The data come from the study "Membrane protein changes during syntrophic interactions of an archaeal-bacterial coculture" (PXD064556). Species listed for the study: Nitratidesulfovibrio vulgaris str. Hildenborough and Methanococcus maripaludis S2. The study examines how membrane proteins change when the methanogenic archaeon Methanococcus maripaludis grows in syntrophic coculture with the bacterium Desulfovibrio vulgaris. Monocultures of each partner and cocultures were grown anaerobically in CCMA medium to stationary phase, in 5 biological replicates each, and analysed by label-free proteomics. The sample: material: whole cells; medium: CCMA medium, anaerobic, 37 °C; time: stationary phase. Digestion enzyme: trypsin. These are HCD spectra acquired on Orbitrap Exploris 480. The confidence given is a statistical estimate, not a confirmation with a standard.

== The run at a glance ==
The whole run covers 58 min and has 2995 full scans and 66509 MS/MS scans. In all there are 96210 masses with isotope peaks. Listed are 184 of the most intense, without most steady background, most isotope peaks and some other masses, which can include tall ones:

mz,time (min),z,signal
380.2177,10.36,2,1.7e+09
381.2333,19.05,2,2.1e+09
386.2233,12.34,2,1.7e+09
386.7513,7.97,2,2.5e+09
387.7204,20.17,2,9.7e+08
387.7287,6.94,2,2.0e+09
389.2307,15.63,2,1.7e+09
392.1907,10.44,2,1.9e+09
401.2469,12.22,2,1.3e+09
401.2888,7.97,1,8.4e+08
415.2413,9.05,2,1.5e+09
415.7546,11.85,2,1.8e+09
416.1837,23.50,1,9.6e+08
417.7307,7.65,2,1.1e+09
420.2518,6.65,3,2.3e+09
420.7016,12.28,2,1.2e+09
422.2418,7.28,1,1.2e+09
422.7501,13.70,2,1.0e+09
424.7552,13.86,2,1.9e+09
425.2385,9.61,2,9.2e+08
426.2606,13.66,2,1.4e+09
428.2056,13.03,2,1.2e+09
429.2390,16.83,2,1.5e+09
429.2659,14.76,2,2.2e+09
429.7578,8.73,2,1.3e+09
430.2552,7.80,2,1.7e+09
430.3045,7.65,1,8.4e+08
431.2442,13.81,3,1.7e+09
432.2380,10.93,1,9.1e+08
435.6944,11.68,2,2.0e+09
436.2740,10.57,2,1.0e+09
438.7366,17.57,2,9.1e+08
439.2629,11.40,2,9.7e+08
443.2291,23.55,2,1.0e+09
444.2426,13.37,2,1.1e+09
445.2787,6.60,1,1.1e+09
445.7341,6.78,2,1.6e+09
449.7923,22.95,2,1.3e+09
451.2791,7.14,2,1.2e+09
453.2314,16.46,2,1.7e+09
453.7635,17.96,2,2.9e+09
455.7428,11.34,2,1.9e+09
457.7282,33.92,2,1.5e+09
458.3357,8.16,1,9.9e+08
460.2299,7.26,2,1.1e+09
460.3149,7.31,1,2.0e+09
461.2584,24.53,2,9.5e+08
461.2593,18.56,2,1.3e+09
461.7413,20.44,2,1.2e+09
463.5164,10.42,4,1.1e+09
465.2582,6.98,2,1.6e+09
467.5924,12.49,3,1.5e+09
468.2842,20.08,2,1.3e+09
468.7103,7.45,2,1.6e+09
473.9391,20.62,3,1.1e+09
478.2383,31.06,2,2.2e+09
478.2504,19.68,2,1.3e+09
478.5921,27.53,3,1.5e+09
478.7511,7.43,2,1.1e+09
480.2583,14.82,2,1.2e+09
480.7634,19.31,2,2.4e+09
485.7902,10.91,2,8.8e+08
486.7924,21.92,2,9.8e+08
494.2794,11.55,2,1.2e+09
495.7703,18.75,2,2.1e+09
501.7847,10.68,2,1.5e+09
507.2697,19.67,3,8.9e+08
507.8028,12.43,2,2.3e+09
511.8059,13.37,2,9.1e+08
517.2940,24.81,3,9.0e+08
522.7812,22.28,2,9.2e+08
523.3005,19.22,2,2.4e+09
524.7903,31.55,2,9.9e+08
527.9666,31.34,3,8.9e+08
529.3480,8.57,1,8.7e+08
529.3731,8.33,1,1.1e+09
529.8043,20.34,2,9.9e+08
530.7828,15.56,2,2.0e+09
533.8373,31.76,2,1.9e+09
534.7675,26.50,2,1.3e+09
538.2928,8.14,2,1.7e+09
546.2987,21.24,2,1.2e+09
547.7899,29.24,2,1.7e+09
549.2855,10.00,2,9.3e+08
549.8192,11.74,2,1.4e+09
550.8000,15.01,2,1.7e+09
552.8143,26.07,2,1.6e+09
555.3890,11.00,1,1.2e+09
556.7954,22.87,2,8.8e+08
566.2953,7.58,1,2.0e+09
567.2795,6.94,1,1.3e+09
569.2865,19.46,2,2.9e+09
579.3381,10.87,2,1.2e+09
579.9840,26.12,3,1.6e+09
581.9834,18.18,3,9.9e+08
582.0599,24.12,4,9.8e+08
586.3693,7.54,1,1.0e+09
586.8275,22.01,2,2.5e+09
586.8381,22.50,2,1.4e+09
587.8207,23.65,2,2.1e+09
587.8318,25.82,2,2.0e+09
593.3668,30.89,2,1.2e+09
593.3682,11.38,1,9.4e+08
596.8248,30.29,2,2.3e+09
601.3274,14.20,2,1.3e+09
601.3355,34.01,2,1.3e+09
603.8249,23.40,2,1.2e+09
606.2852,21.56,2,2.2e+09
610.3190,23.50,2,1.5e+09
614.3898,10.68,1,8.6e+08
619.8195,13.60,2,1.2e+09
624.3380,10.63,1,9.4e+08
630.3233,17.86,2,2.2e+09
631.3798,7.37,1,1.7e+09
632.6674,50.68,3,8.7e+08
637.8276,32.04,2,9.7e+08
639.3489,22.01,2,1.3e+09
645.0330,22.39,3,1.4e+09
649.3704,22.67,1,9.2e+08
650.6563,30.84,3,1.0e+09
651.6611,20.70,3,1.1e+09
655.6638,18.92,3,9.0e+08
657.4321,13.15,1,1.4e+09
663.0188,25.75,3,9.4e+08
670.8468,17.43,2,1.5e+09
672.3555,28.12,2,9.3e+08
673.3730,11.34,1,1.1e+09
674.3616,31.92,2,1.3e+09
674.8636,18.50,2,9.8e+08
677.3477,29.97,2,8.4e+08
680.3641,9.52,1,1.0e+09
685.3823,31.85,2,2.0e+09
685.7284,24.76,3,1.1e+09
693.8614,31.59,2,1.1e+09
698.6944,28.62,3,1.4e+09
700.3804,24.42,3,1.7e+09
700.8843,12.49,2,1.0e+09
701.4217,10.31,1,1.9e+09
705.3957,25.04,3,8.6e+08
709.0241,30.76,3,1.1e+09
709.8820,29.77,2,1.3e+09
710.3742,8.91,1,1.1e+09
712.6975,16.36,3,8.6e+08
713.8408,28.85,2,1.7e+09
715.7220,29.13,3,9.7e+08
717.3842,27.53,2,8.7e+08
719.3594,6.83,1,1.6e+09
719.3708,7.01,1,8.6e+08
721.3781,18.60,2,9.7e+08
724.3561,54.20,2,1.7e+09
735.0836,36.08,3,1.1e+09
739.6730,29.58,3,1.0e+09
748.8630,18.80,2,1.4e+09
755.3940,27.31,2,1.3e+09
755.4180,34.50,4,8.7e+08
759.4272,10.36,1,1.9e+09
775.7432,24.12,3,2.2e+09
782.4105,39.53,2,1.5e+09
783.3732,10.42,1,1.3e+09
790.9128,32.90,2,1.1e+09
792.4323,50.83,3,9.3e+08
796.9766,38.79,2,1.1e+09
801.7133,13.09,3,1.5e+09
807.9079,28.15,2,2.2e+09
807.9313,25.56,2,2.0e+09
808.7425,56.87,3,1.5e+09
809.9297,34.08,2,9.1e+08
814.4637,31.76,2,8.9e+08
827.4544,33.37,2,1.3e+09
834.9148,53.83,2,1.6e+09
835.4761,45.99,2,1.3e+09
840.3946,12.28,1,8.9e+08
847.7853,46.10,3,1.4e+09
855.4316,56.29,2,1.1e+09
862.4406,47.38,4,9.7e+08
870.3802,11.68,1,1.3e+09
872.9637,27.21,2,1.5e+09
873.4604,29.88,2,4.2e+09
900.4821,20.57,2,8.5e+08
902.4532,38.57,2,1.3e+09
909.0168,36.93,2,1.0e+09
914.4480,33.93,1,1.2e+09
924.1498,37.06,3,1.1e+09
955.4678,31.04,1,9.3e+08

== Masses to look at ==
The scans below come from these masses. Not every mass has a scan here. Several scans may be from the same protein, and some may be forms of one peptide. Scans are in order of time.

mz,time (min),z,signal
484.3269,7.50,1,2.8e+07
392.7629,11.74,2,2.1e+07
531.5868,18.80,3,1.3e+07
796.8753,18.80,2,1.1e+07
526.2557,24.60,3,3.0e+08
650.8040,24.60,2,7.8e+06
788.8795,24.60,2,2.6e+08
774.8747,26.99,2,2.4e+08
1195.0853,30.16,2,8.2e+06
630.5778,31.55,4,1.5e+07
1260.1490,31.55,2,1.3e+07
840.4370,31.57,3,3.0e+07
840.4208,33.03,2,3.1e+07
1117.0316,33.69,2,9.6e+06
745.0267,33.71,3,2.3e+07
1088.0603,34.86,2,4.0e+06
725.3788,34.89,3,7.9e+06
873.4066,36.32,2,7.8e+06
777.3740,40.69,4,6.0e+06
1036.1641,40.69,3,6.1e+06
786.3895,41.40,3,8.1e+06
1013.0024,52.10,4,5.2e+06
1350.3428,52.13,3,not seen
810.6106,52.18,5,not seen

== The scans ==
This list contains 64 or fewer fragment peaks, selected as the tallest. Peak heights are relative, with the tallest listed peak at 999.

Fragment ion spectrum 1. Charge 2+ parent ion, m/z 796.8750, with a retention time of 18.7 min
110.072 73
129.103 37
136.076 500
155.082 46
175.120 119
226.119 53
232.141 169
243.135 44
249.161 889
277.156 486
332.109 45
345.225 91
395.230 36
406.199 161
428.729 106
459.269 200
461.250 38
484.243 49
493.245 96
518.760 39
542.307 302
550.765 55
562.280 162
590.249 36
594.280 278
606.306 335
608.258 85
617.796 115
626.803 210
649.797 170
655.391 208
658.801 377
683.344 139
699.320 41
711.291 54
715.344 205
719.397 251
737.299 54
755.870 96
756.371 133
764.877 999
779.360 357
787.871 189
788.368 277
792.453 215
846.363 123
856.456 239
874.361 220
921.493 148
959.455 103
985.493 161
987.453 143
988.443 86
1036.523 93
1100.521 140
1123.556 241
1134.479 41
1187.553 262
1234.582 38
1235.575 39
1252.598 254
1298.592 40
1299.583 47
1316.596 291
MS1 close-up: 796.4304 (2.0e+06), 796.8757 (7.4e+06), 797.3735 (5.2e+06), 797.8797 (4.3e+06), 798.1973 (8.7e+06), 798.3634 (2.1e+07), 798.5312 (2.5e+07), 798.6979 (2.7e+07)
First choice: YLESDEHIM[Oxidation]NLGR
Confidence in the match: firm, 99%
Assigned peaks: 764.877: parent-64^2+, 249.161: a2, 136.076: imm Y, 277.156: b2, 658.801: y11^2+, 606.306: y5, 542.307: y5-64, 1316.596: y11, 594.280: y10^2+, 788.368: parent-17^2+, 1187.553: y10, 1252.598: y11-64, 719.397: y6, 1123.556: y10-64, 856.456: y7, 874.361: b7, 792.453: y7-64, 626.803: y11-64^2+, 655.391: y6-64, 715.344: y12^2+, 459.269: y4, 787.871: parent-18^2+, 649.797: y11-18^2+, 232.141: y2, 562.280: y10-64^2+, 406.199: b3, 985.493: y8, 921.493: y8-64, 987.453: b8, 1100.521: y9, 683.344: y12-64^2+, 846.363: a7, 175.120: y1, 428.729: y7^2+, 959.455: a8, 493.245: y8^2+, 1036.523: y9-64, 345.225: y3, 608.258: b5, 110.072: imm H, 550.765: y9^2+, 737.299: b6, 484.243: y8-18^2+, 332.109: int. ESD, 243.135: int. LE, 1134.479: b9, 1298.592: y11-18, 461.250: y8-64^2+, 590.249: b5-18

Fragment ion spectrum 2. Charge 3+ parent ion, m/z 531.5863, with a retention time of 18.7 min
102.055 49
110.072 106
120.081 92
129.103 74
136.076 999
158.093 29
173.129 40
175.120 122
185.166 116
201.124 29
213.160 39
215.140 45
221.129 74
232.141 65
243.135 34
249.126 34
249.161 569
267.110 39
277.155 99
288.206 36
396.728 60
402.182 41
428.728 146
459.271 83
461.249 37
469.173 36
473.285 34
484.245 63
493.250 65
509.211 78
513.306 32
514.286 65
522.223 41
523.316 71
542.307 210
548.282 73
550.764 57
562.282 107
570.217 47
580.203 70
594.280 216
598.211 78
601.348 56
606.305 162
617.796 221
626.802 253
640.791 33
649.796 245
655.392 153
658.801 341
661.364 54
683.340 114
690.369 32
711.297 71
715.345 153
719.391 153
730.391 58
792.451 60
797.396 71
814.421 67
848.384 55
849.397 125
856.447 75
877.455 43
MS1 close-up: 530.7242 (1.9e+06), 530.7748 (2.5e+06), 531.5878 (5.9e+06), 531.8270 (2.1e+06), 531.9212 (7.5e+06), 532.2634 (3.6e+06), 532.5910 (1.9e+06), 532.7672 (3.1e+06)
The same neutral mass as scan 1, in a different charge state and at about the same time. The peaks in common include that scan's y6, y7, y7^2+, y8^2+, y9^2+, y10^2+, y11^2+ and y12^2+.
First choice: YLESDEHIM[Oxidation]NLGR
Confidence in the match: firm, 99%
Assigned peaks: 136.076: imm Y, 249.161: a2, 658.801: y11^2+, 626.802: y11-64^2+, 649.796: y11-18^2+, 594.280: y10^2+, 542.307: y5-64, 606.305: y5, 715.345: y12^2+, 719.391: y6, 655.392: y6-64, 428.728: y7^2+, 175.120: y1, 683.340: y12-64^2+, 562.282: y10-64^2+, 110.072: imm H, 277.155: b2, 459.271: y4, 856.447: y7, 493.250: y8^2+, 232.141: y2, 484.245: y8-18^2+, 396.728: y7-64^2+, 792.451: y7-64, 550.764: y9^2+, 102.055: imm E, 215.140: int. LE-28, 267.110: int. EH, 461.249: y8-64^2+, 469.173: int. SDEH, 243.135: int. LE, 158.093: y1-17

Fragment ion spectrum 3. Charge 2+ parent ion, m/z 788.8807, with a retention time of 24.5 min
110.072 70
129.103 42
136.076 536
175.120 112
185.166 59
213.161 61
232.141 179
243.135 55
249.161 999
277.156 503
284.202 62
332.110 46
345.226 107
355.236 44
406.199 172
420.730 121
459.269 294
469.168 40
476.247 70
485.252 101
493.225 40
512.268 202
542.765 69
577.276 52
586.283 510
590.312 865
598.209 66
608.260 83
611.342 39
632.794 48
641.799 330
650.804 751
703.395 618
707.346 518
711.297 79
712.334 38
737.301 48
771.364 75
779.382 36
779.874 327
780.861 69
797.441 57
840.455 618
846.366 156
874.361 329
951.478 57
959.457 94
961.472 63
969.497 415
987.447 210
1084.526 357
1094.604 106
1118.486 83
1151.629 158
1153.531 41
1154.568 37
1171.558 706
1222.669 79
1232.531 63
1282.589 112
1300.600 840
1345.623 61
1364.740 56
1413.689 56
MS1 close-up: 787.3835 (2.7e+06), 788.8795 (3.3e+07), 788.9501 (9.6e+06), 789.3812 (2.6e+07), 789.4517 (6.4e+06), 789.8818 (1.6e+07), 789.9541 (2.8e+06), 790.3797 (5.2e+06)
Compared with scan 1, this peptide measures about 15.99 Da lighter. Recurring here: scan 1's b5, b6, b7, b8, y1, y2, y3 and y4. Shifted by that mass, divided by the ion's charge: scan 1's b9 to 1118.486, y5 to 590.312, y6 to 703.395, y7 to 840.455, y7^2+ to 420.730.
First choice: YLESDEHIMNLGR
Confidence in the match: firm, 99%
Assigned peaks: 249.161: a2, 590.312: y5, 1300.600: y11, 650.804: y11^2+, 1171.558: y10, 703.395: y6, 840.455: y7, 136.076: imm Y, 707.346: y12^2+, 586.283: y10^2+, 277.156: b2, 969.497: y8, 1084.526: y9, 641.799: y11-18^2+, 874.361: b7, 779.874: parent-18^2+, 459.269: y4, 987.447: b8, 232.141: y2, 406.199: b3, 846.366: a7, 420.730: y7^2+, 175.120: y1, 1282.589: y11-18, 345.226: y3, 485.252: y8^2+, 959.457: a8, 1118.486: b9, 608.260: b5, 476.247: y8-18^2+, 110.072: imm H, 542.765: y9^2+, 1232.531: b10, 1345.623: b11, 951.478: y8-18, 1413.689: y12, 243.135: int. LE, 577.276: y10-18^2+, 737.301: b6, 332.110: int. ESD, 469.168: int. SDEH

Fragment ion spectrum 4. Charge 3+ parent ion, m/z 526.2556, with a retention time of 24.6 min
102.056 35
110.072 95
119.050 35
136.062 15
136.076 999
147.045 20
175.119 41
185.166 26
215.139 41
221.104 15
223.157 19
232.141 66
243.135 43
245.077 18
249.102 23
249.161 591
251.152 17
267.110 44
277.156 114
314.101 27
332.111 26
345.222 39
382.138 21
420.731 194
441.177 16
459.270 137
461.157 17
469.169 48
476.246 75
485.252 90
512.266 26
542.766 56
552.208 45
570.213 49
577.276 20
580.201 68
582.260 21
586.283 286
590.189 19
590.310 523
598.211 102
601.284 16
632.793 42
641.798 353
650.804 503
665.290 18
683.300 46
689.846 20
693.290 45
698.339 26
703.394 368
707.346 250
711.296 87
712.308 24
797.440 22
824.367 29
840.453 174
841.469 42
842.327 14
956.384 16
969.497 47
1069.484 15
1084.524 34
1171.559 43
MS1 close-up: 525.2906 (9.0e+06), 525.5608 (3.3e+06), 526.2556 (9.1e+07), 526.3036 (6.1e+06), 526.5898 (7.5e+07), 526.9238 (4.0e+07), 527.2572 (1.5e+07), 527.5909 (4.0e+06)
The same neutral mass as scan 3, at another charge and at about the same time. The peaks in common include that scan's y8, y8^2+, y9, y9^2+, y10, y10^2+, y11^2+ and y12^2+.
First choice: YLESDEHIMNLGR
Confidence in the match: firm, 99%
Assigned peaks: 136.076: imm Y, 249.161: a2, 590.310: y5, 650.804: y11^2+, 703.394: y6, 641.798: y11-18^2+, 586.283: y10^2+, 707.346: y12^2+, 420.731: y7^2+, 840.453: y7, 459.270: y4, 277.156: b2, 110.072: imm H, 485.252: y8^2+, 476.246: y8-18^2+, 232.141: y2, 542.766: y9^2+, 469.169: int. SDEH, 969.497: y8, 267.110: int. EH, 1171.559: y10, 243.135: int. LE, 215.139: int. LE-28, 175.119: y1, 345.222: y3, 102.056: imm E, 1084.524: y9, 314.101: int. ESD-18, 698.339: y12-18^2+, 332.111: int. ESD, 382.138: int. DEH, 577.276: y10-18^2+, 223.157: int. HI-28, 245.077: int. DE, 251.152: int. HI, 461.157: int. ESDE

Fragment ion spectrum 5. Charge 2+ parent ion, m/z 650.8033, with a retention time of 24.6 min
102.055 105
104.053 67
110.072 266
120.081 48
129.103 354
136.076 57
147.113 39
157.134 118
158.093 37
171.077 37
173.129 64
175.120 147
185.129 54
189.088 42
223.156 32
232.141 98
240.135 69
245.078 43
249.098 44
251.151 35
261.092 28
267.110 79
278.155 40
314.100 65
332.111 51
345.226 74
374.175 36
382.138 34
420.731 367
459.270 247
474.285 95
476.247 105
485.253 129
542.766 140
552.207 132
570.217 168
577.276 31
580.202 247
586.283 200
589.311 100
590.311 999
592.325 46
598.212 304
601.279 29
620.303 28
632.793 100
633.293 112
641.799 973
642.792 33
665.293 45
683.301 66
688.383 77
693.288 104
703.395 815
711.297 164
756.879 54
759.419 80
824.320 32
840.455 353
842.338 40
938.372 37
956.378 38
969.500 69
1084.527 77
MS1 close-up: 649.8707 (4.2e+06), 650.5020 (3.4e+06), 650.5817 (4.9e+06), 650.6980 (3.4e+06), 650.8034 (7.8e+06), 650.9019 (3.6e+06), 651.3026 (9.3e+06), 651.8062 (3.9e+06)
Against scan 4, the neutral mass is about 276.15 Da lighter. The two peak together, so the shorter may have broken off the longer in the ion source. Shared peaks include scan 4's y6, y7, y7^2+, y8, y8^2+, y9, y9^2+ and y10^2+.
First choice: ESDEHIMNLGR
Confidence in the match: firm, 99%
Assigned peaks: 590.311: y5, 641.799: parent-18^2+, 703.395: y6, 420.731: y7^2+, 840.455: y7, 598.212: b5, 110.072: imm H, 459.270: y4, 580.202: b5-18, 586.283: y10^2+, 570.217: a5, 711.297: b6, 175.120: y1, 542.766: y9^2+, 485.253: y8^2+, 102.055: a1, 476.247: y8-18^2+, 693.288: b6-18, 232.141: y2, 267.110: int. EH, 1084.527: y9, 345.226: y3, 969.500: y8, 104.053: imm M, 683.301: a6, 314.100: b3-18, 332.111: b3, 249.098: int. EH-18, 245.078: int. DE, 189.088: a2, 842.338: b7, 956.378: b8, 158.093: y1-17, 938.372: b8-18, 251.151: int. HI, 382.138: int. DEH, 223.156: int. HI-28, 577.276: y10-18^2+

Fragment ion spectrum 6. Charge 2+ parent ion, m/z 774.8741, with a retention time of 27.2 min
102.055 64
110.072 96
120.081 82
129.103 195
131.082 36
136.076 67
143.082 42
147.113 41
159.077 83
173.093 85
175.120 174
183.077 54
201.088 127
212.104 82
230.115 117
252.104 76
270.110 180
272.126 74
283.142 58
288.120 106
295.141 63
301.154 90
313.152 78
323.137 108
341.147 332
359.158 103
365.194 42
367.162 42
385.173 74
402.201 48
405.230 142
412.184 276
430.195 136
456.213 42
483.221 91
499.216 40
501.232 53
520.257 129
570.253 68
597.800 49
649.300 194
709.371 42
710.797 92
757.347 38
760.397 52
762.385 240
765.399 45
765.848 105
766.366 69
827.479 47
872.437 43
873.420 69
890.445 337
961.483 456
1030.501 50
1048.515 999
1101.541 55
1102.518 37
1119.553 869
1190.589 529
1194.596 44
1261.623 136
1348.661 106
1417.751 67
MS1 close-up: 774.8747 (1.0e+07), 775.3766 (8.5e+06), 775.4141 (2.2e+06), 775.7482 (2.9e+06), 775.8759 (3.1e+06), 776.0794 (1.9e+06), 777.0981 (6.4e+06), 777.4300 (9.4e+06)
First choice: EASAAASAQLEDMVR
Confidence in the match: firm, 99%
Assigned peaks: 1048.515: y9, 1119.553: y10, 1190.589: y11, 961.483: y8, 890.445: y7, 341.147: b4-18, 412.184: b5-18, 762.385: y6, 649.300: y5, 270.110: b3-18, 175.120: y1, 405.230: y3, 1261.623: y12, 430.195: b5, 520.257: y4, 201.088: b2, 230.115: int. ASA, 1348.661: y13, 288.120: b3, 359.158: b4, 483.221: b6-18, 301.154: int. ASAA, 173.093: a2, 159.077: int. AS, 212.104: int. ASA-18, 873.420: y7-17, 766.366: parent-17^2+, 570.253: b7-18, 102.055: a1, 1101.541: y10-18, 183.077: b2-18, 501.232: b6, 1030.501: y9-18, 402.201: a5, 872.437: y7-18, 143.082: int. AA, 1102.518: y10-17, 131.082: int. AS-28

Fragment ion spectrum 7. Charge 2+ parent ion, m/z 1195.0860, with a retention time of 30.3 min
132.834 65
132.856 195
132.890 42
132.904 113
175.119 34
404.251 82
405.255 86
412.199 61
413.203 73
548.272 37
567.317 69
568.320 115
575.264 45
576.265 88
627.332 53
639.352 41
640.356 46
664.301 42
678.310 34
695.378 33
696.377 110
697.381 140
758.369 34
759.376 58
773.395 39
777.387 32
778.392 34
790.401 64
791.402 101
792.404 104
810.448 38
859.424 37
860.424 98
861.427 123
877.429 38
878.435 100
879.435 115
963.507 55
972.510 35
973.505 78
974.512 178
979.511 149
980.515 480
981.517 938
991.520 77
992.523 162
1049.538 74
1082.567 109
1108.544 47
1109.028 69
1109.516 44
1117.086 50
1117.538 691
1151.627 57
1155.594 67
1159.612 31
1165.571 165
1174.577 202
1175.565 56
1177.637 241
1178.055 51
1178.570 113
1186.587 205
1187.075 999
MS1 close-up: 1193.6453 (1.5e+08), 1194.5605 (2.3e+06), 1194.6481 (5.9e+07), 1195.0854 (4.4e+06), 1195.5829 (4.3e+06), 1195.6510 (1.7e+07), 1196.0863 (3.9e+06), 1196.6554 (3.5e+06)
First choice: RMENFIEEQQFFAGRYPAR
Confidence in the match: tentative, 60%
Assigned peaks: 1186.587: parent-17^2+, 791.402: b6, 773.395: y7-17, 175.119: y1, 678.310: b5

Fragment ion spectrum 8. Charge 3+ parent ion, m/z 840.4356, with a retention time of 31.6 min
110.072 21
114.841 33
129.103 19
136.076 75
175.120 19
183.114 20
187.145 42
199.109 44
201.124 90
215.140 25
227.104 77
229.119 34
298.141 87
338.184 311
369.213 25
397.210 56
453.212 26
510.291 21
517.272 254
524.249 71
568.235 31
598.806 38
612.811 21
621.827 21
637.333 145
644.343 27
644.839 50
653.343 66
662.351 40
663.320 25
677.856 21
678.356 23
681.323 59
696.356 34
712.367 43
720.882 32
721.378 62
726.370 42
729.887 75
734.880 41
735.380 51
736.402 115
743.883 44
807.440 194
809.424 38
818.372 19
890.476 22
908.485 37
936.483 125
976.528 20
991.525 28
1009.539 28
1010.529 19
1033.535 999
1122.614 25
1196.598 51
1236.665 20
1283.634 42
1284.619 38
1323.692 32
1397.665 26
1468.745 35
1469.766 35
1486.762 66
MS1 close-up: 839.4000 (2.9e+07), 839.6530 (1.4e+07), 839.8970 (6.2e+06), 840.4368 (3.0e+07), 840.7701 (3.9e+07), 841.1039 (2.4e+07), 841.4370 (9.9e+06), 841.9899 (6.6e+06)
First choice: EVSDHLKVTLNSYPEAVIADYR
Confidence in the match: firm, 99%
Assigned peaks: 1033.535: y9, 338.184: y2, 517.272: y9^2+, 807.440: y7, 637.333: y5, 936.483: y8, 736.402: y6, 201.124: a2, 298.141: b3-18, 227.104: int. PE, 136.076: imm Y, 524.249: y4, 1486.762: b13, 653.343: b12-18^2+, 681.323: b6, 397.210: int. PEAV, 1196.598: y10, 735.380: b13-18^2+ 13C, 199.109: int. PE-28, 743.883: b13^2+, 1283.634: y11, 187.145: int. TL-28, 734.880: b13-18^2+, 662.351: b12^2+, 598.806: y10^2+, 809.424: b7, 908.485: b8, 1468.745: b13-18, 229.119: b2, 1323.692: b12, 568.235: b5, 991.525: b9-18, 1009.539: b9, 453.212: y3, 1397.665: y12, 215.140: int. TL, 1122.614: b10, 890.476: b8-18, 510.291: int. PEAVI, 110.072: imm H, 1236.665: b11, 976.528: y17^2+, 175.120: y1

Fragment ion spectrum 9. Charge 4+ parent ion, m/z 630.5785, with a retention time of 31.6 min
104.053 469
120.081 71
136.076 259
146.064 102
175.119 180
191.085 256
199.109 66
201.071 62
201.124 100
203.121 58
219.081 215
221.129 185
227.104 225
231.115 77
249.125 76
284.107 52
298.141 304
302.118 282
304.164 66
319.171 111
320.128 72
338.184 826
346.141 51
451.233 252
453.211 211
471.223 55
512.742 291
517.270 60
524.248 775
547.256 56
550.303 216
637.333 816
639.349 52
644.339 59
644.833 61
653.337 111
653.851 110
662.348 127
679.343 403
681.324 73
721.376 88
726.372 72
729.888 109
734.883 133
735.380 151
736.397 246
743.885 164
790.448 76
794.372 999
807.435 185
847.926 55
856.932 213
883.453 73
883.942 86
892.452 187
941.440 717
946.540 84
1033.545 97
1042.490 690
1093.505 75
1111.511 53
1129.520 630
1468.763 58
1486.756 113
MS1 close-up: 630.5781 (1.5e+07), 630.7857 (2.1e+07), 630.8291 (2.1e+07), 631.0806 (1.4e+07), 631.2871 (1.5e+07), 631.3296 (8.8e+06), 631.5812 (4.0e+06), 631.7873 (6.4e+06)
The same neutral mass as scan 8, in a different charge state and at about the same time. The peaks in common include that scan's y2, y3, y4, y5, y6, y7, y9 and y9^2+.
First choice: EVSDHLKVTLNSYPEAVIADYR
Confidence in the match: firm, 99%
Assigned peaks: 338.184: y2, 637.333: y5, 524.248: y4, 298.141: b3-18, 136.076: imm Y, 736.397: y6, 227.104: int. PE, 856.932: b15^2+, 453.211: y3, 892.452: b16^2+, 807.435: y7, 175.119: y1, 743.885: b13^2+, 735.380: y19^3+, 734.883: b13-18^2+, 662.348: b12^2+, 1486.756: b13, 319.171: y5^2+, 201.124: a2, 1033.545: y9, 883.942: b16-17^2+, 883.453: b16-18^2+, 681.324: b6, 199.109: int. PE-28, 517.270: y9^2+, 1468.763: b13-18, 847.926: b15-18^2+
Probably mixed in: MSTFDEVFER, 2+, precursor 630.79. Ions: 219.081: b2, 304.164: y2, 320.128: b3, 451.233: y3, 550.303: y4, 679.343: y5, 794.372: y6, 941.440: y7, 1042.490: y8, 1129.520: y9

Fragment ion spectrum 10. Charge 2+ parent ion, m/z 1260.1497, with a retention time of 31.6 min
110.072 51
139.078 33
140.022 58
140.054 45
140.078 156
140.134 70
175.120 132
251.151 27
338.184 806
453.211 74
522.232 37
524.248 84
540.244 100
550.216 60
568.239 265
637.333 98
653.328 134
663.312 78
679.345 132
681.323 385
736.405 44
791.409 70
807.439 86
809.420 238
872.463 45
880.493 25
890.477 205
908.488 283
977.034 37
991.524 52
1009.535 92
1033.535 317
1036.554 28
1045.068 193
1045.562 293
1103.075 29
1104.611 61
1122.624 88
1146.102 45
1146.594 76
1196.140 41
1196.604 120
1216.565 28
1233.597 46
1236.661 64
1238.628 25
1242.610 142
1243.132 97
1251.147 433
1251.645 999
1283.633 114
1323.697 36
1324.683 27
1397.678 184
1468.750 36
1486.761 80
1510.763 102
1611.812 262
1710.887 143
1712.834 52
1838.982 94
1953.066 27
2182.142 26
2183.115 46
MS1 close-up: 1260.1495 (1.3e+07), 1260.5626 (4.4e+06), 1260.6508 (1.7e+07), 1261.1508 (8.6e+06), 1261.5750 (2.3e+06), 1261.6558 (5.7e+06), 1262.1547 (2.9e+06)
Same neutral mass as scan 9, in a different charge state and at about the same time. The peaks in common include scan 9's y1, y2, y3, y4, y5, y6, y7 and y9.
First choice: EVSDHLKVTLNSYPEAVIADYR
Confidence in the match: firm, 99%
Assigned peaks: 1251.645: parent-17^2+, 338.184: y2, 1251.147: parent-18^2+, 681.323: b6, 1033.535: y9, 1045.562: y18^2+ 13C, 908.488: b8, 568.239: b5, 1611.812: y14, 809.420: b7, 890.477: b8-18, 1045.068: y18^2+, 1397.678: y12, 1710.887: y15, 653.328: a6, 175.120: y1, 1196.604: y10, 1283.633: y11, 1510.763: y13, 540.244: a5, 637.333: y5, 1838.982: y16, 1009.535: b9, 1122.624: b10, 807.439: y7, 524.248: y4, 1486.761: b13, 663.312: b6-18, 1146.594: y20^2+ 13C, 453.211: y3, 791.409: b7-18, 1236.661: b11, 1104.611: b10-18, 991.524: b9-18, 110.072: imm H, 1146.102: y20^2+, 736.405: y6, 1323.697: b12, 1468.750: b13-18, 1036.554: y18-17^2+, 251.151: int. HL, 880.493: a8

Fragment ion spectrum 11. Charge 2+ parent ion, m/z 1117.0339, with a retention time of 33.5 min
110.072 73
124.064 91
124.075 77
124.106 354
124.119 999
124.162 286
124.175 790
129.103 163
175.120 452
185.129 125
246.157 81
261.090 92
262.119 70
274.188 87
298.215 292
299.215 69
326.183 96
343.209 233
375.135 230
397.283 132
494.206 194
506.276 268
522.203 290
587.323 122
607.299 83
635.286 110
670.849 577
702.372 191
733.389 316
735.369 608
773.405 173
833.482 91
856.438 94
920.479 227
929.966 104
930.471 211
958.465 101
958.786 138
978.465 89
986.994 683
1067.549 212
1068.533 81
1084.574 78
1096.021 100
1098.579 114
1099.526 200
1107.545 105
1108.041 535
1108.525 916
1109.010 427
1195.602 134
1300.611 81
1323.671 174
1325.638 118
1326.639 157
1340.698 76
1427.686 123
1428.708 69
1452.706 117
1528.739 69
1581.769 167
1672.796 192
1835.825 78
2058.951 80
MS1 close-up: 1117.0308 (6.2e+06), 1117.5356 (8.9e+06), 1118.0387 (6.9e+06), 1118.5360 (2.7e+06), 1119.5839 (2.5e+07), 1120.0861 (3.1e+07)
First choice: MENFIEEQQFFAGRYPAR
Confidence in the match: firm, 99%
Assigned peaks: 1108.525: parent-17^2+, 986.994: y16^2+, 735.369: y12^2+, 670.849: y11^2+, 1108.041: parent-18^2+, 175.120: y1, 522.203: b4, 506.276: y4, 343.209: y3, 375.135: b3, 920.479: y8-17, 1067.549: y9-17, 930.471: y15^2+ 13C, 494.206: a4, 702.372: y6-17, 1323.671: y11-17, 773.405: y7-17, 1581.769: y13-17, 1195.602: y10-17, 1452.706: y12-17, 635.286: b5, 929.966: y15^2+, 326.183: y3-17, 856.438: y14^2+, 261.090: b2, 978.465: y16-17^2+, 246.157: y2, 2058.951: b17, 1084.574: y9, 1340.698: y11, 262.119: int. NF

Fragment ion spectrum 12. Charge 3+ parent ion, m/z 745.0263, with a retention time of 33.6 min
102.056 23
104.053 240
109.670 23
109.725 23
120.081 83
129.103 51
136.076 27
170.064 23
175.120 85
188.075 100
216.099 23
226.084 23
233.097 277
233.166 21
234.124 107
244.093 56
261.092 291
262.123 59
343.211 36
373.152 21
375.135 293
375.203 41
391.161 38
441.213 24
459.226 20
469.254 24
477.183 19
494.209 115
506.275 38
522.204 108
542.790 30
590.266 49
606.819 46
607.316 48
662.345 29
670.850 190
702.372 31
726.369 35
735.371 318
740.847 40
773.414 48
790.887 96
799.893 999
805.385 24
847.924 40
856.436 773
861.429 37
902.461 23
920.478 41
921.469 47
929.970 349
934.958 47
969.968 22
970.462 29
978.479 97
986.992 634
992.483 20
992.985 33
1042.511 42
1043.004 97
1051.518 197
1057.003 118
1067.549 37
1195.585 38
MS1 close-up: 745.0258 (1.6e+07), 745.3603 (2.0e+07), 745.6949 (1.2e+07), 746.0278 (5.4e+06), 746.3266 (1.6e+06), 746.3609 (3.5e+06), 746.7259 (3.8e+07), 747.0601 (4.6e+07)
The same neutral mass as scan 11, in a different charge state and at about the same time. Recurring here: scan 11's y1, y3, y4, y11^2+, y12^2+, y14^2+, y15^2+ and y16^2+.
First choice: MENFIEEQQFFAGRYPAR
Confidence in the match: firm, 99%
Assigned peaks: 799.893: y13^2+, 856.436: y14^2+, 986.992: y16^2+, 929.970: y15^2+, 735.371: y12^2+, 375.135: b3, 261.092: b2, 233.097: a2, 104.053: imm M, 1051.518: y17^2+, 670.850: y11^2+, 494.209: a4, 522.204: b4, 978.479: y16-17^2+, 1043.004: y17-17^2+, 790.887: y13-18^2+, 175.120: y1, 120.081: imm F, 244.093: int. EN, 773.414: y7-17, 607.316: y10^2+ 13C, 606.819: y10^2+, 1042.511: y17-18^2+, 920.478: y8-17, 375.203: int. NFI, 847.924: y14-17^2+, 391.161: int. ENF, 506.275: y4, 1067.549: y9-17, 343.211: y3, 726.369: y12-18^2+, 702.372: y6-17, 542.790: y9^2+, 136.076: imm Y, 469.254: y8^2+, 216.099: int. EN-28, 226.084: int. EN-18, 102.056: imm E, 373.152: int. ENF-18

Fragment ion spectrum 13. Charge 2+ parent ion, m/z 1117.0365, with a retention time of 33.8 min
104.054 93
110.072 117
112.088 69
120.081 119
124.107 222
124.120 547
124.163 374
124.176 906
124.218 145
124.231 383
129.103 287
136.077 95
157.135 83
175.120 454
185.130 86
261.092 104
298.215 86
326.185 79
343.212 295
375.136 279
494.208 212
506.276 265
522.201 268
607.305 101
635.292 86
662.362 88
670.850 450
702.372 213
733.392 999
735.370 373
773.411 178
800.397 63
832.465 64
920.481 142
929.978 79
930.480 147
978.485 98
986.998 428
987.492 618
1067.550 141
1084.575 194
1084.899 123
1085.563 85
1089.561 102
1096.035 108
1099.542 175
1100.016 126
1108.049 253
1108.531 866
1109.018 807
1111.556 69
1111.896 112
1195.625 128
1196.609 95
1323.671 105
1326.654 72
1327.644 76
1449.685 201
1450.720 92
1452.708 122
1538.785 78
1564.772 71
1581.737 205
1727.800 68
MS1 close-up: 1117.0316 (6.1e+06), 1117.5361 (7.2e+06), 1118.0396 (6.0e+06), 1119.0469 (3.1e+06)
Same neutral mass as scan 12, at another charge and at about the same time. The peaks in common include scan 12's b4, y1, y3, y4, y11^2+, y12^2+, y15^2+ and y16^2+.
First choice: MENFIEEQQFFAGRYPAR
Confidence in the match: firm, 99%
Assigned peaks: 1108.531: parent-17^2+, 987.492: y16^2+ 13C, 175.120: y1, 670.850: y11^2+, 986.998: y16^2+, 735.370: y12^2+, 343.212: y3, 375.136: b3, 522.201: b4, 506.276: y4, 1108.049: parent-18^2+, 702.372: y6-17, 494.208: a4, 1581.737: y13-17, 1084.575: y9, 773.411: y7-17, 930.480: y15^2+ 13C, 920.481: y8-17, 1067.550: y9-17, 1195.625: y10-17, 1452.708: y12-17, 120.081: imm F, 1323.671: y11-17, 261.092: b2, 978.485: y16-17^2+, 136.077: imm Y, 104.054: imm M, 635.292: b5, 326.185: y3-17, 929.978: y15^2+, 112.088: imm R-17, 1727.800: b14

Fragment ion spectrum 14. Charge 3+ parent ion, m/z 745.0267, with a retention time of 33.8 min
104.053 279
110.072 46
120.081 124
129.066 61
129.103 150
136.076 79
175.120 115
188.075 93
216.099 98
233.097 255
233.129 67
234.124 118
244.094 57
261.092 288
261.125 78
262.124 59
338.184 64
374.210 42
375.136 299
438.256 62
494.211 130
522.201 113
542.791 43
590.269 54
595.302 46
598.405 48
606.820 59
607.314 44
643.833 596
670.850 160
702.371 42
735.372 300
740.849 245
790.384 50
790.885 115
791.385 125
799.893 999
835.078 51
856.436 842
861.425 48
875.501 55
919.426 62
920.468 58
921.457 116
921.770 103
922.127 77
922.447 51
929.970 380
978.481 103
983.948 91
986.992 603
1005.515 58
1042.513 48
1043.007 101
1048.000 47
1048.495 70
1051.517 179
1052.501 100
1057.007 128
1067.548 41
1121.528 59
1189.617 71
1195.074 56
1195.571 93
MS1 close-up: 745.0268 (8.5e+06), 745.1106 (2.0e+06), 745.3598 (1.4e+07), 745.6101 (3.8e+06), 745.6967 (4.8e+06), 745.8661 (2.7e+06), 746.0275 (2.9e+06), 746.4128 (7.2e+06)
Same neutral mass as scan 13, in a different charge state and at about the same time. The peaks in common include that scan's b2, b3, b4, y1, y11^2+, y12^2+, y15^2+ and y16^2+.
First choice: MENFIEEQQFFAGRYPAR
Confidence in the match: firm, 99%
Assigned peaks: 799.893: y13^2+, 856.436: y14^2+, 986.992: y16^2+, 929.970: y15^2+, 735.372: y12^2+, 375.136: b3, 261.092: b2, 104.053: imm M, 233.097: a2, 1051.517: y17^2+, 670.850: y11^2+, 494.211: a4, 791.385: y13-17^2+, 120.081: imm F, 921.457: y15-17^2+, 790.885: y13-18^2+, 175.120: y1, 522.201: b4, 978.481: y16-17^2+, 1043.007: y17-17^2+, 216.099: int. EN-28, 136.076: imm Y, 261.125: int. YP, 233.129: int. YP-28, 129.066: int. AG, 606.820: y10^2+, 244.094: int. EN, 1042.513: y17-18^2+, 542.791: y9^2+, 702.371: y6-17, 1067.548: y9-17

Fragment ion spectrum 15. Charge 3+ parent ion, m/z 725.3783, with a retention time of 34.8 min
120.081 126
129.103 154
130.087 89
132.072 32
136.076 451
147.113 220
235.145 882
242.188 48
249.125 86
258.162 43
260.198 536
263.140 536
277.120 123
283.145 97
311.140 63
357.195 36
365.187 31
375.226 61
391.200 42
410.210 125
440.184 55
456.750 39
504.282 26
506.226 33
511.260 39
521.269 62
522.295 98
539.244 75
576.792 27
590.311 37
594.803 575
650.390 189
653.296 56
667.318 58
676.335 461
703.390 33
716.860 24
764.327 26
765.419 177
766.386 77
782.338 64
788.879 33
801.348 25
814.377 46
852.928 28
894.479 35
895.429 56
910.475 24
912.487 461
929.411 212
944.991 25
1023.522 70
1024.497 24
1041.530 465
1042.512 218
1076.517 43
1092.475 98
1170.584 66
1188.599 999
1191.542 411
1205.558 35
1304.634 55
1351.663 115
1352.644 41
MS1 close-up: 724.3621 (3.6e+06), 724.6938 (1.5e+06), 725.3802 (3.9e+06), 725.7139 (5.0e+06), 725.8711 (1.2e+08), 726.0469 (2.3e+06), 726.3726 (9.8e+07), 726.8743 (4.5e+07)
First choice: WVALKYLESDEHIMNLGR
Confidence in the match: good, 90%
Assigned peaks: 1188.599: b10-17, 594.803: b10-17^2+, 136.076: imm Y, 258.162: a2, 590.311: y5, 357.195: b3, 703.390: y6, 788.879: y13^2+, 852.928: y14^2+, 944.991: y16^2+
Probably mixed in: VYFEFDKFDLK, 2+, precursor 725.87. Ions: 147.113: y1, 260.198: y2, 263.140: b2, 375.226: y3, 410.210: b3, 522.295: y4, 650.390: y5, 765.419: y6, 801.348: b6, 912.487: y7, 1041.530: y8, 1076.517: b8, 1191.542: b9, 1304.634: b10, 1351.663: y10

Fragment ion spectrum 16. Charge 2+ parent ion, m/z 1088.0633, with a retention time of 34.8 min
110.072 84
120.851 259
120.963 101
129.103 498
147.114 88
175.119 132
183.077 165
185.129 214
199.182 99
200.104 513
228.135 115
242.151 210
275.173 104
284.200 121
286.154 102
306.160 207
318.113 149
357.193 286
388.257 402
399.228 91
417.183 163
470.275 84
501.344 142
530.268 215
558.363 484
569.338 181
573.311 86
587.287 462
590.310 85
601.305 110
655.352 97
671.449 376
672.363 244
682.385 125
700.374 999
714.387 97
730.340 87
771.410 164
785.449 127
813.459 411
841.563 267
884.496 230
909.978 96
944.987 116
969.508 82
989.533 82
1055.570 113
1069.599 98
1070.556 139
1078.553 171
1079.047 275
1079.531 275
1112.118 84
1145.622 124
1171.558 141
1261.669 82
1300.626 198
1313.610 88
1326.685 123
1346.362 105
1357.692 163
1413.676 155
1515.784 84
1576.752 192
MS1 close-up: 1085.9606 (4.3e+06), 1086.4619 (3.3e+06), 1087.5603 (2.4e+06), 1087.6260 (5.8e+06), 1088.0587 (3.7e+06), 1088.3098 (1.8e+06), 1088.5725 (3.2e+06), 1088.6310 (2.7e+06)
First choice: WVALKYLESDEHIMNLGR as its M+1 isotope
Confidence in the match: good, 95%
Assigned peaks: 357.193: b3, 1079.047: parent-17^2+, 1576.752: y13, 1078.553: parent-18^2+, 1413.676: y12, 1171.558: y10, 175.119: y1, 944.987: y16^2+, 286.154: b2, 590.310: y5, 110.072: imm H, 470.275: b4, 969.508: y8

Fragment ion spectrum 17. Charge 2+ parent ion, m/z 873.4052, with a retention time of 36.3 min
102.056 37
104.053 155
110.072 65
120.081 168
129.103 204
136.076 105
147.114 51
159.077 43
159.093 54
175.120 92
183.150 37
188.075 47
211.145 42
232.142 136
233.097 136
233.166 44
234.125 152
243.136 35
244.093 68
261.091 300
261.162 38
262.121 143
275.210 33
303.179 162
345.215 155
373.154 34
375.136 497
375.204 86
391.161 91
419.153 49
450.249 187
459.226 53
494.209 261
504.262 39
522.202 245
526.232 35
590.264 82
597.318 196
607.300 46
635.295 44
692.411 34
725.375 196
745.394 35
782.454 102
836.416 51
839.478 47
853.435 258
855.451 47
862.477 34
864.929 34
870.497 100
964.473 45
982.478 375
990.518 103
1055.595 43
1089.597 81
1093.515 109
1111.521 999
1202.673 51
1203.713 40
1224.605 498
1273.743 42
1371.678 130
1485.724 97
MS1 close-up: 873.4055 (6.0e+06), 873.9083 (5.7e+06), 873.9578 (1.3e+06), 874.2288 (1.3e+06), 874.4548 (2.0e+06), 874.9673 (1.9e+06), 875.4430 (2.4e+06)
Relative to scan 11, this peptide measures about 487.26 Da lighter. Shared peaks include scan 11's b2, b3, b4, b5 and y1. Shifted by that mass: that scan's y9 to 597.318 (y5 here), y11 to 853.435 (y7 here).
First choice: MENFIEEQQFFAGR
Confidence in the match: firm, 99%
Assigned peaks: 1111.521: y9, 1224.605: y10, 375.136: b3, 982.478: y8, 261.091: b2, 494.209: a4, 853.435: y7, 522.202: b4, 725.375: y6, 597.318: y5, 450.249: y4, 120.081: imm F, 303.179: y3, 104.053: imm M, 234.125: int. NF-28, 262.121: int. NF, 232.142: y2, 233.097: a2, 1371.678: y11, 1093.515: y9-18, 1485.724: y12, 175.120: y1, 391.161: int. ENF, 375.204: int. NFI, 244.093: int. EN, 836.416: y7-17, 964.473: y8-18, 233.166: int. FI-28, 635.295: b5, 261.162: int. FI, 102.056: imm E, 243.136: int. IE, 373.154: int. ENF-18

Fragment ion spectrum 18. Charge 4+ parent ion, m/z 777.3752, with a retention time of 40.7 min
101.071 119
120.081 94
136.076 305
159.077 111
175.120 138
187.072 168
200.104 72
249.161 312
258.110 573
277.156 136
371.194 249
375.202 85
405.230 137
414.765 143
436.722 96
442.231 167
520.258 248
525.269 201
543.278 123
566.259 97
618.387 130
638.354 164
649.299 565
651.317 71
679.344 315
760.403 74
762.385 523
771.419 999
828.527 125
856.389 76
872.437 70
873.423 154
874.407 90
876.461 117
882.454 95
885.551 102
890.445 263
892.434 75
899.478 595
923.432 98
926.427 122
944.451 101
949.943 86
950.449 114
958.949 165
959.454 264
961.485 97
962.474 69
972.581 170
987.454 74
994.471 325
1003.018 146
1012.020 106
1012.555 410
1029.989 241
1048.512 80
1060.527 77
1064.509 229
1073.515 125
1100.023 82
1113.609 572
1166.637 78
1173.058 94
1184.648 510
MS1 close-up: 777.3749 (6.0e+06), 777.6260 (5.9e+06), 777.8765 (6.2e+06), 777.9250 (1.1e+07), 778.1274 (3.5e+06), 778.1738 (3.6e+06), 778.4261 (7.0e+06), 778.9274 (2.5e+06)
Against scan 3, this peptide measures about 1529.72 Da heavier. Shared peaks include that scan's b2, b8 and y1.
First choice: YLESDEHIMNLGREASAAASAQLEDMVR
Confidence in the match: good, 90%
Assigned peaks: 649.299: y5, 762.385: y6, 994.471: b18^2+, 249.161: a2, 136.076: imm Y, 959.454: a8, 890.445: y7, 520.258: y4, 1029.989: b19^2+, 1064.509: b20-18^2+, 958.949: b17^2+, 873.423: y7-17, 175.120: y1, 405.230: y3, 277.156: b2, 1073.515: b20^2+, 101.071: imm Q, 950.449: b17-18^2+ 13C, 944.451: y8-17, 923.432: b16^2+, 961.485: y8, 436.722: y7-18^2+, 1173.058: b22^2+, 949.943: b17-18^2+, 1100.023: b21-18^2+, 1048.512: y9, 1060.527: y20^2+, 987.454: b8, 872.437: y7-18
Probably mixed in: DAALATLQPWLEAR, 2+, precursor 777.93. Ions: 187.072: b2, 258.110: b3, 371.194: b4, 375.202: y3, 442.231: b5, 543.278: b6, 771.419: y6, 899.478: y7, 1113.609: y9, 1184.648: y10

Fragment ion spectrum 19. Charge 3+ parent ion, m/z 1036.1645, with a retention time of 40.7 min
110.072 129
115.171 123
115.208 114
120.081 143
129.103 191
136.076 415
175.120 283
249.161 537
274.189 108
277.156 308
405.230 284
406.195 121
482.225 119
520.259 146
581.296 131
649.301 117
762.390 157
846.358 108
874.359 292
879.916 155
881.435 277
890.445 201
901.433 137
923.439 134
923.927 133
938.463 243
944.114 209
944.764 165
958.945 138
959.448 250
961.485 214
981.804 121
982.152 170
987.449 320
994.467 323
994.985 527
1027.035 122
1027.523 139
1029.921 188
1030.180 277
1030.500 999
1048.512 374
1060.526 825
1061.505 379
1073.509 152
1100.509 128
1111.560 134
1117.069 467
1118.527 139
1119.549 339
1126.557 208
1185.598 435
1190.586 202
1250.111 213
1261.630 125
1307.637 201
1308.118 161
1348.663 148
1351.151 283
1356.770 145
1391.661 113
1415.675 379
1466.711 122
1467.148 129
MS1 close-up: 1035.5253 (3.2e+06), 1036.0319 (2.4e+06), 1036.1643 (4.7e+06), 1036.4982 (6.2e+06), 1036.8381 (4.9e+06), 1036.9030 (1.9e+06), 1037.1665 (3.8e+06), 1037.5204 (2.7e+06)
The same neutral mass as scan 18, in a different charge state and at about the same time. Shared peaks include that scan's y3, y4, y5, y6, y7, y8, y9 and y20^2+.
First choice: YLESDEHIMNLGREASAAASAQLEDMVR
Confidence in the match: firm, 99%
Assigned peaks: 1030.500: parent-17^3+, 1060.526: y20^2+, 249.161: a2, 994.985: y19^2+, 1117.069: y21^2+, 1185.598: y22^2+, 136.076: imm Y, 1415.675: y26^2+, 1048.512: y9, 1119.549: y10, 994.467: b18^2+, 987.449: b8, 277.156: b2, 874.359: b7, 405.230: y3, 1351.151: y25^2+, 175.120: y1, 1030.180: parent-18^3+, 881.435: y17^2+, 959.448: a8, 961.485: y8, 1250.111: y23^2+, 944.114: y26^3+, 1190.586: y11, 1307.637: y24^2+, 890.445: y7, 762.390: y6, 879.916: b15^2+, 1073.509: b20^2+, 1348.663: y13, 520.259: y4, 958.945: b17^2+, 923.439: b16^2+, 110.072: imm H, 1100.509: b21-17^2+, 1261.630: y12, 1466.711: b27^2+, 406.195: b3, 981.804: y27^3+, 649.301: y5, 274.189: y2

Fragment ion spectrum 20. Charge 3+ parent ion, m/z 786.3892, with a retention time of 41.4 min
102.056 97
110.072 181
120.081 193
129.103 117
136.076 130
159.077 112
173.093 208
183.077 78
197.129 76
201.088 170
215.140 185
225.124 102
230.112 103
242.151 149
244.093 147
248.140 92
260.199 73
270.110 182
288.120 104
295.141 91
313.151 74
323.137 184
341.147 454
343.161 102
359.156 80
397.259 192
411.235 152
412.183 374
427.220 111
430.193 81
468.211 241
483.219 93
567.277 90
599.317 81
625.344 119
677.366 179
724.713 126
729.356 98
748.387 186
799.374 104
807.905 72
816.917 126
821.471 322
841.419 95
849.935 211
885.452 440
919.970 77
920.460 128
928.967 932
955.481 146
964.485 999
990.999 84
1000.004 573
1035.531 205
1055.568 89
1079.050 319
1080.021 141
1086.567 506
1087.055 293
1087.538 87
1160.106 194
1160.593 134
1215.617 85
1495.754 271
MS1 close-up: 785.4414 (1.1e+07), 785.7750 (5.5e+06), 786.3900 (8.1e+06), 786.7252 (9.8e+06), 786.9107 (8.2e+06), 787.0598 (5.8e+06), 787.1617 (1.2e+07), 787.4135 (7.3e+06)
Against scan 6, the neutral mass is about 808.41 Da heavier. Shared peaks include that scan's b2, b3, b4 and b5.
First choice: EASAAASAQLEDMVREVSDHLK
Confidence in the match: firm, 99%
Assigned peaks: 964.485: y17^2+, 928.967: y16^2+, 1000.004: y18^2+, 341.147: b4-18, 885.452: y15^2+, 412.183: b5-18, 1079.050: y20^2+, 849.935: y14^2+, 173.093: a2, 1035.531: y19^2+, 397.259: y3, 270.110: b3-18, 110.072: imm H, 201.088: b2, 242.151: int. QL, 955.481: y17-18^2+, 920.460: y16-17^2+, 129.103: y1-18, 159.077: int. AS, 288.120: b3, 230.112: int. ASA, 729.356: y12^2+, 102.056: a1, 841.419: y14-17^2+, 483.219: b6-18, 990.999: y18-18^2+, 430.193: b5, 599.317: y5, 359.156: b4, 183.077: b2-18, 919.970: y16-18^2+, 260.199: y2
Probably mixed in: ELGADVIQFPTIDIHPLDDYAPVHEAIR, 4+, precursor 786.91. Ions: 625.344: y5, 821.471: y7, 1055.568: y9, 1495.754: y13

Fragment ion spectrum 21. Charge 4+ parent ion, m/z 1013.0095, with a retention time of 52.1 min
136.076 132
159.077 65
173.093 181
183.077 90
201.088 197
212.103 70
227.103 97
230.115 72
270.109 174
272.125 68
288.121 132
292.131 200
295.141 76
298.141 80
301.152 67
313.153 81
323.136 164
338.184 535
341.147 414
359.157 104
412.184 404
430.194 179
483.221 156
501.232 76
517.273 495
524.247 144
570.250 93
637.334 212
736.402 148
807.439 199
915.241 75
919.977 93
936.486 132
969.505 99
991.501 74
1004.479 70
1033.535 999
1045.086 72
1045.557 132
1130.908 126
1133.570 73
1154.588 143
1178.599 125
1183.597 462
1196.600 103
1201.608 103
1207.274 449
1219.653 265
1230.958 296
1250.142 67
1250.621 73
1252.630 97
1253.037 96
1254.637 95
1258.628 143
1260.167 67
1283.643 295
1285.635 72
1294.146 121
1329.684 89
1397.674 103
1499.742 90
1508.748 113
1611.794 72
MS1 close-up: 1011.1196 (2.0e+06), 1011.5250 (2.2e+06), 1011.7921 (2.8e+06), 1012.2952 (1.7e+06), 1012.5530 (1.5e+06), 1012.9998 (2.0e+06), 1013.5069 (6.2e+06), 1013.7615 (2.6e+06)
Against scan 8, this peptide measures about 1529.72 Da heavier. Recurring here: scan 8's y6, y7, y8, y9, y9^2+, y10, y11 and y12. Moved by the same mass, divided by the ion's charge: scan 8's b13^2+ to 1508.748 (b28^2+ here).
First choice: EASAAASAQLEDMVREVSDHLKVTLNSYPEAVIADYR
Confidence in the match: firm, 99%
Assigned peaks: 1033.535: y9, 338.184: y2, 517.273: y9^2+, 1183.597: y31^3+, 1207.274: y32^3+, 341.147: b4-18, 412.184: b5-18, 1230.958: y33^3+, 1283.643: y11, 637.334: y5, 807.439: y7, 201.088: b2, 173.093: a2, 430.194: b5, 270.109: b3-18, 483.221: b6-18, 736.402: y6, 524.247: y4, 1154.588: y30^3+, 136.076: imm Y, 936.486: y8, 288.121: b3, 1130.908: y29^3+, 1178.599: y10-18, 1508.748: b28^2+, 359.157: b4, 1397.674: y12, 1196.600: y10, 227.103: int. PE, 1254.637: y34^3+, 570.250: b7-18, 183.077: b2-18, 1499.742: b28-18^2+, 1329.684: y23-17^2+, 298.141: int. PEA, 501.232: b6, 1611.794: y14, 230.115: int. ASA, 212.103: int. ASA-18, 301.152: int. ASAA, 159.077: int. AS

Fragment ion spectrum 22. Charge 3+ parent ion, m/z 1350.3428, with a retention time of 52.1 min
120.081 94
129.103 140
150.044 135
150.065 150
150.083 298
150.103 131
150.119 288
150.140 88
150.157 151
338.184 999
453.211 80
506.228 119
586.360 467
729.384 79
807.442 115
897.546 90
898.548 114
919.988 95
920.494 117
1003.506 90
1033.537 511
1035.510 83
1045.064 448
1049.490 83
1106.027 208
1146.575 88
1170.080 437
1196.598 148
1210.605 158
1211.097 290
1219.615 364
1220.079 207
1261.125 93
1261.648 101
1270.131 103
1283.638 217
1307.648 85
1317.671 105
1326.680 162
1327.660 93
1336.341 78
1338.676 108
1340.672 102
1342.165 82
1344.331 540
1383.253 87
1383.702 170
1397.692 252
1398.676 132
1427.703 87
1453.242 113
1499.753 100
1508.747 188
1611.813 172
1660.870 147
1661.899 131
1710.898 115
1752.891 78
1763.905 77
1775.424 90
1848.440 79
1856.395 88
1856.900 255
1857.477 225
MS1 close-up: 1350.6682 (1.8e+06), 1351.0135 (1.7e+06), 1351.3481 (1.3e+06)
The same neutral mass as scan 21, at another charge and at about the same time. Shared peaks include scan 21's b28^2+, y2, y7, y9, y10, y11, y12 and y14.
First choice: EASAAASAQLEDMVREVSDHLKVTLNSYPEAVIADYR
Confidence in the match: good, 90%
Assigned peaks: 338.184: y2, 1344.331: parent-18^3+, 1033.537: y9, 1045.064: y18^2+, 1170.080: b22^2+, 1219.615: b23^2+, 1211.097: b23-17^2+, 1397.692: y12, 1283.638: y11, 1106.027: b21^2+, 1508.747: b28^2+, 1611.813: y14, 1383.702: b26^2+, 1326.680: b25^2+, 1210.605: b23-18^2+, 1196.598: y10, 920.494: y16^2+ 13C, 1710.898: y15, 807.442: y7, 1453.242: y25^2+, 1317.671: b25-18^2+, 1270.131: b24^2+, 1499.753: b28-18^2+, 919.988: y16^2+, 1261.125: b24-18^2+, 1049.490: b20^2+, 453.211: y3

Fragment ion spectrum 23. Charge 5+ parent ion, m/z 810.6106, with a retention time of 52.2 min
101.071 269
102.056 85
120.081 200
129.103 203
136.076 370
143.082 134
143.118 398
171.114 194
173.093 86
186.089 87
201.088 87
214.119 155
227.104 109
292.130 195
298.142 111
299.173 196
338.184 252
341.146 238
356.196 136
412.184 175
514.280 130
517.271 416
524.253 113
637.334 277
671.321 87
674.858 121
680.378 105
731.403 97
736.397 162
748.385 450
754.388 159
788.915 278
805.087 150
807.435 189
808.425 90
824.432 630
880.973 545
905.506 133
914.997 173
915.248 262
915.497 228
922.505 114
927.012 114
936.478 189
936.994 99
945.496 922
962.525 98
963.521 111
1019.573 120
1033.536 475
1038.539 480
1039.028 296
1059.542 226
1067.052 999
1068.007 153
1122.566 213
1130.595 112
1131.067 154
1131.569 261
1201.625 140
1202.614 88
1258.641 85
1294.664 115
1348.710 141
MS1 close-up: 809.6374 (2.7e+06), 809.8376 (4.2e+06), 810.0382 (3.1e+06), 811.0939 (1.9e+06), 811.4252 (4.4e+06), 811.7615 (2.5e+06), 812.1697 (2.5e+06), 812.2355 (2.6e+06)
Same neutral mass as scan 21, at another charge and at about the same time. The peaks in common include that scan's y2, y4, y5, y6, y7, y8, y9 and y9^2+.
First choice: EASAAASAQLEDMVREVSDHLKVTLNSYPEAVIADYR
Confidence in the match: good, 90%
Assigned peaks: 1033.536: y9, 517.271: y9^2+, 136.076: imm Y, 637.334: y5, 101.071: imm Q, 338.184: y2, 341.146: b4-18, 936.478: y8, 807.435: y7, 412.184: b5-18, 736.397: y6, 214.119: int. AAA, 524.253: y4, 298.142: int. PEA, 227.104: y3^2+, 201.088: b2, 173.093: a2, 102.056: a1
Probably mixed in: GIQGWELADLFAAHLEGYAITR, 3+, precursor 811.08. Ions: 171.114: b2, 299.173: b3, 356.196: b4, 671.321: b6, 680.378: y6, 922.505: y8, 1130.595: y10, 1348.710: y12

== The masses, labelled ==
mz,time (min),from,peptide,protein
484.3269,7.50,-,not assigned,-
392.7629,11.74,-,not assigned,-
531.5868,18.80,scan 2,YLESDEHIM[Oxidation]NLGR,feoB
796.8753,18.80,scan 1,YLESDEHIM[Oxidation]NLGR,feoB
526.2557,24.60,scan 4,YLESDEHIMNLGR,feoB
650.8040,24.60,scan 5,ESDEHIMNLGR,feoB
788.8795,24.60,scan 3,YLESDEHIMNLGR,feoB
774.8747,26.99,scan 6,EASAAASAQLEDMVR,feoB
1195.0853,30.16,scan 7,RMENFIEEQQFFAGRYPAR (uncertain),"feoB, if the peptide is right"
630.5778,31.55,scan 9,EVSDHLKVTLNSYPEAVIADYR,feoB
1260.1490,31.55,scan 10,EVSDHLKVTLNSYPEAVIADYR,feoB
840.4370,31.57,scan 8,EVSDHLKVTLNSYPEAVIADYR,feoB
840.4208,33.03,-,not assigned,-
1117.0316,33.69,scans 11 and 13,MENFIEEQQFFAGRYPAR,feoB
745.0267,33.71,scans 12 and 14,MENFIEEQQFFAGRYPAR,feoB
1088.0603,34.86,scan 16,WVALKYLESDEHIMNLGR as its M+1 isotope,feoB
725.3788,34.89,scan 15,WVALKYLESDEHIMNLGR,feoB
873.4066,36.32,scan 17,MENFIEEQQFFAGR,feoB
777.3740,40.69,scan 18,YLESDEHIMNLGREASAAASAQLEDMVR,feoB
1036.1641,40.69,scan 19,YLESDEHIMNLGREASAAASAQLEDMVR,feoB
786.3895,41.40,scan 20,EASAAASAQLEDMVREVSDHLK,feoB
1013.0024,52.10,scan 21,EASAAASAQLEDMVREVSDHLKVTLNSYPEAVIADYR,feoB
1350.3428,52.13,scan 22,EASAAASAQLEDMVREVSDHLKVTLNSYPEAVIADYR,feoB
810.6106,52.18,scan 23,EASAAASAQLEDMVREVSDHLKVTLNSYPEAVIADYR,feoB

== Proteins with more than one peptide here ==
- Scans 1, 2, 3, 4, 5, 6, 8, 9, 10, 11, 12, 13, 14, 15, 16, 17, 18, 19, 20, 21, 22 and 23: 10 peptides of Ferrous iron transport protein B (feoB, Q728N2, Nitratidesulfovibrio vulgaris). These scans cover residues 190-262 of its 732 residues. Scan 7 may belong here too.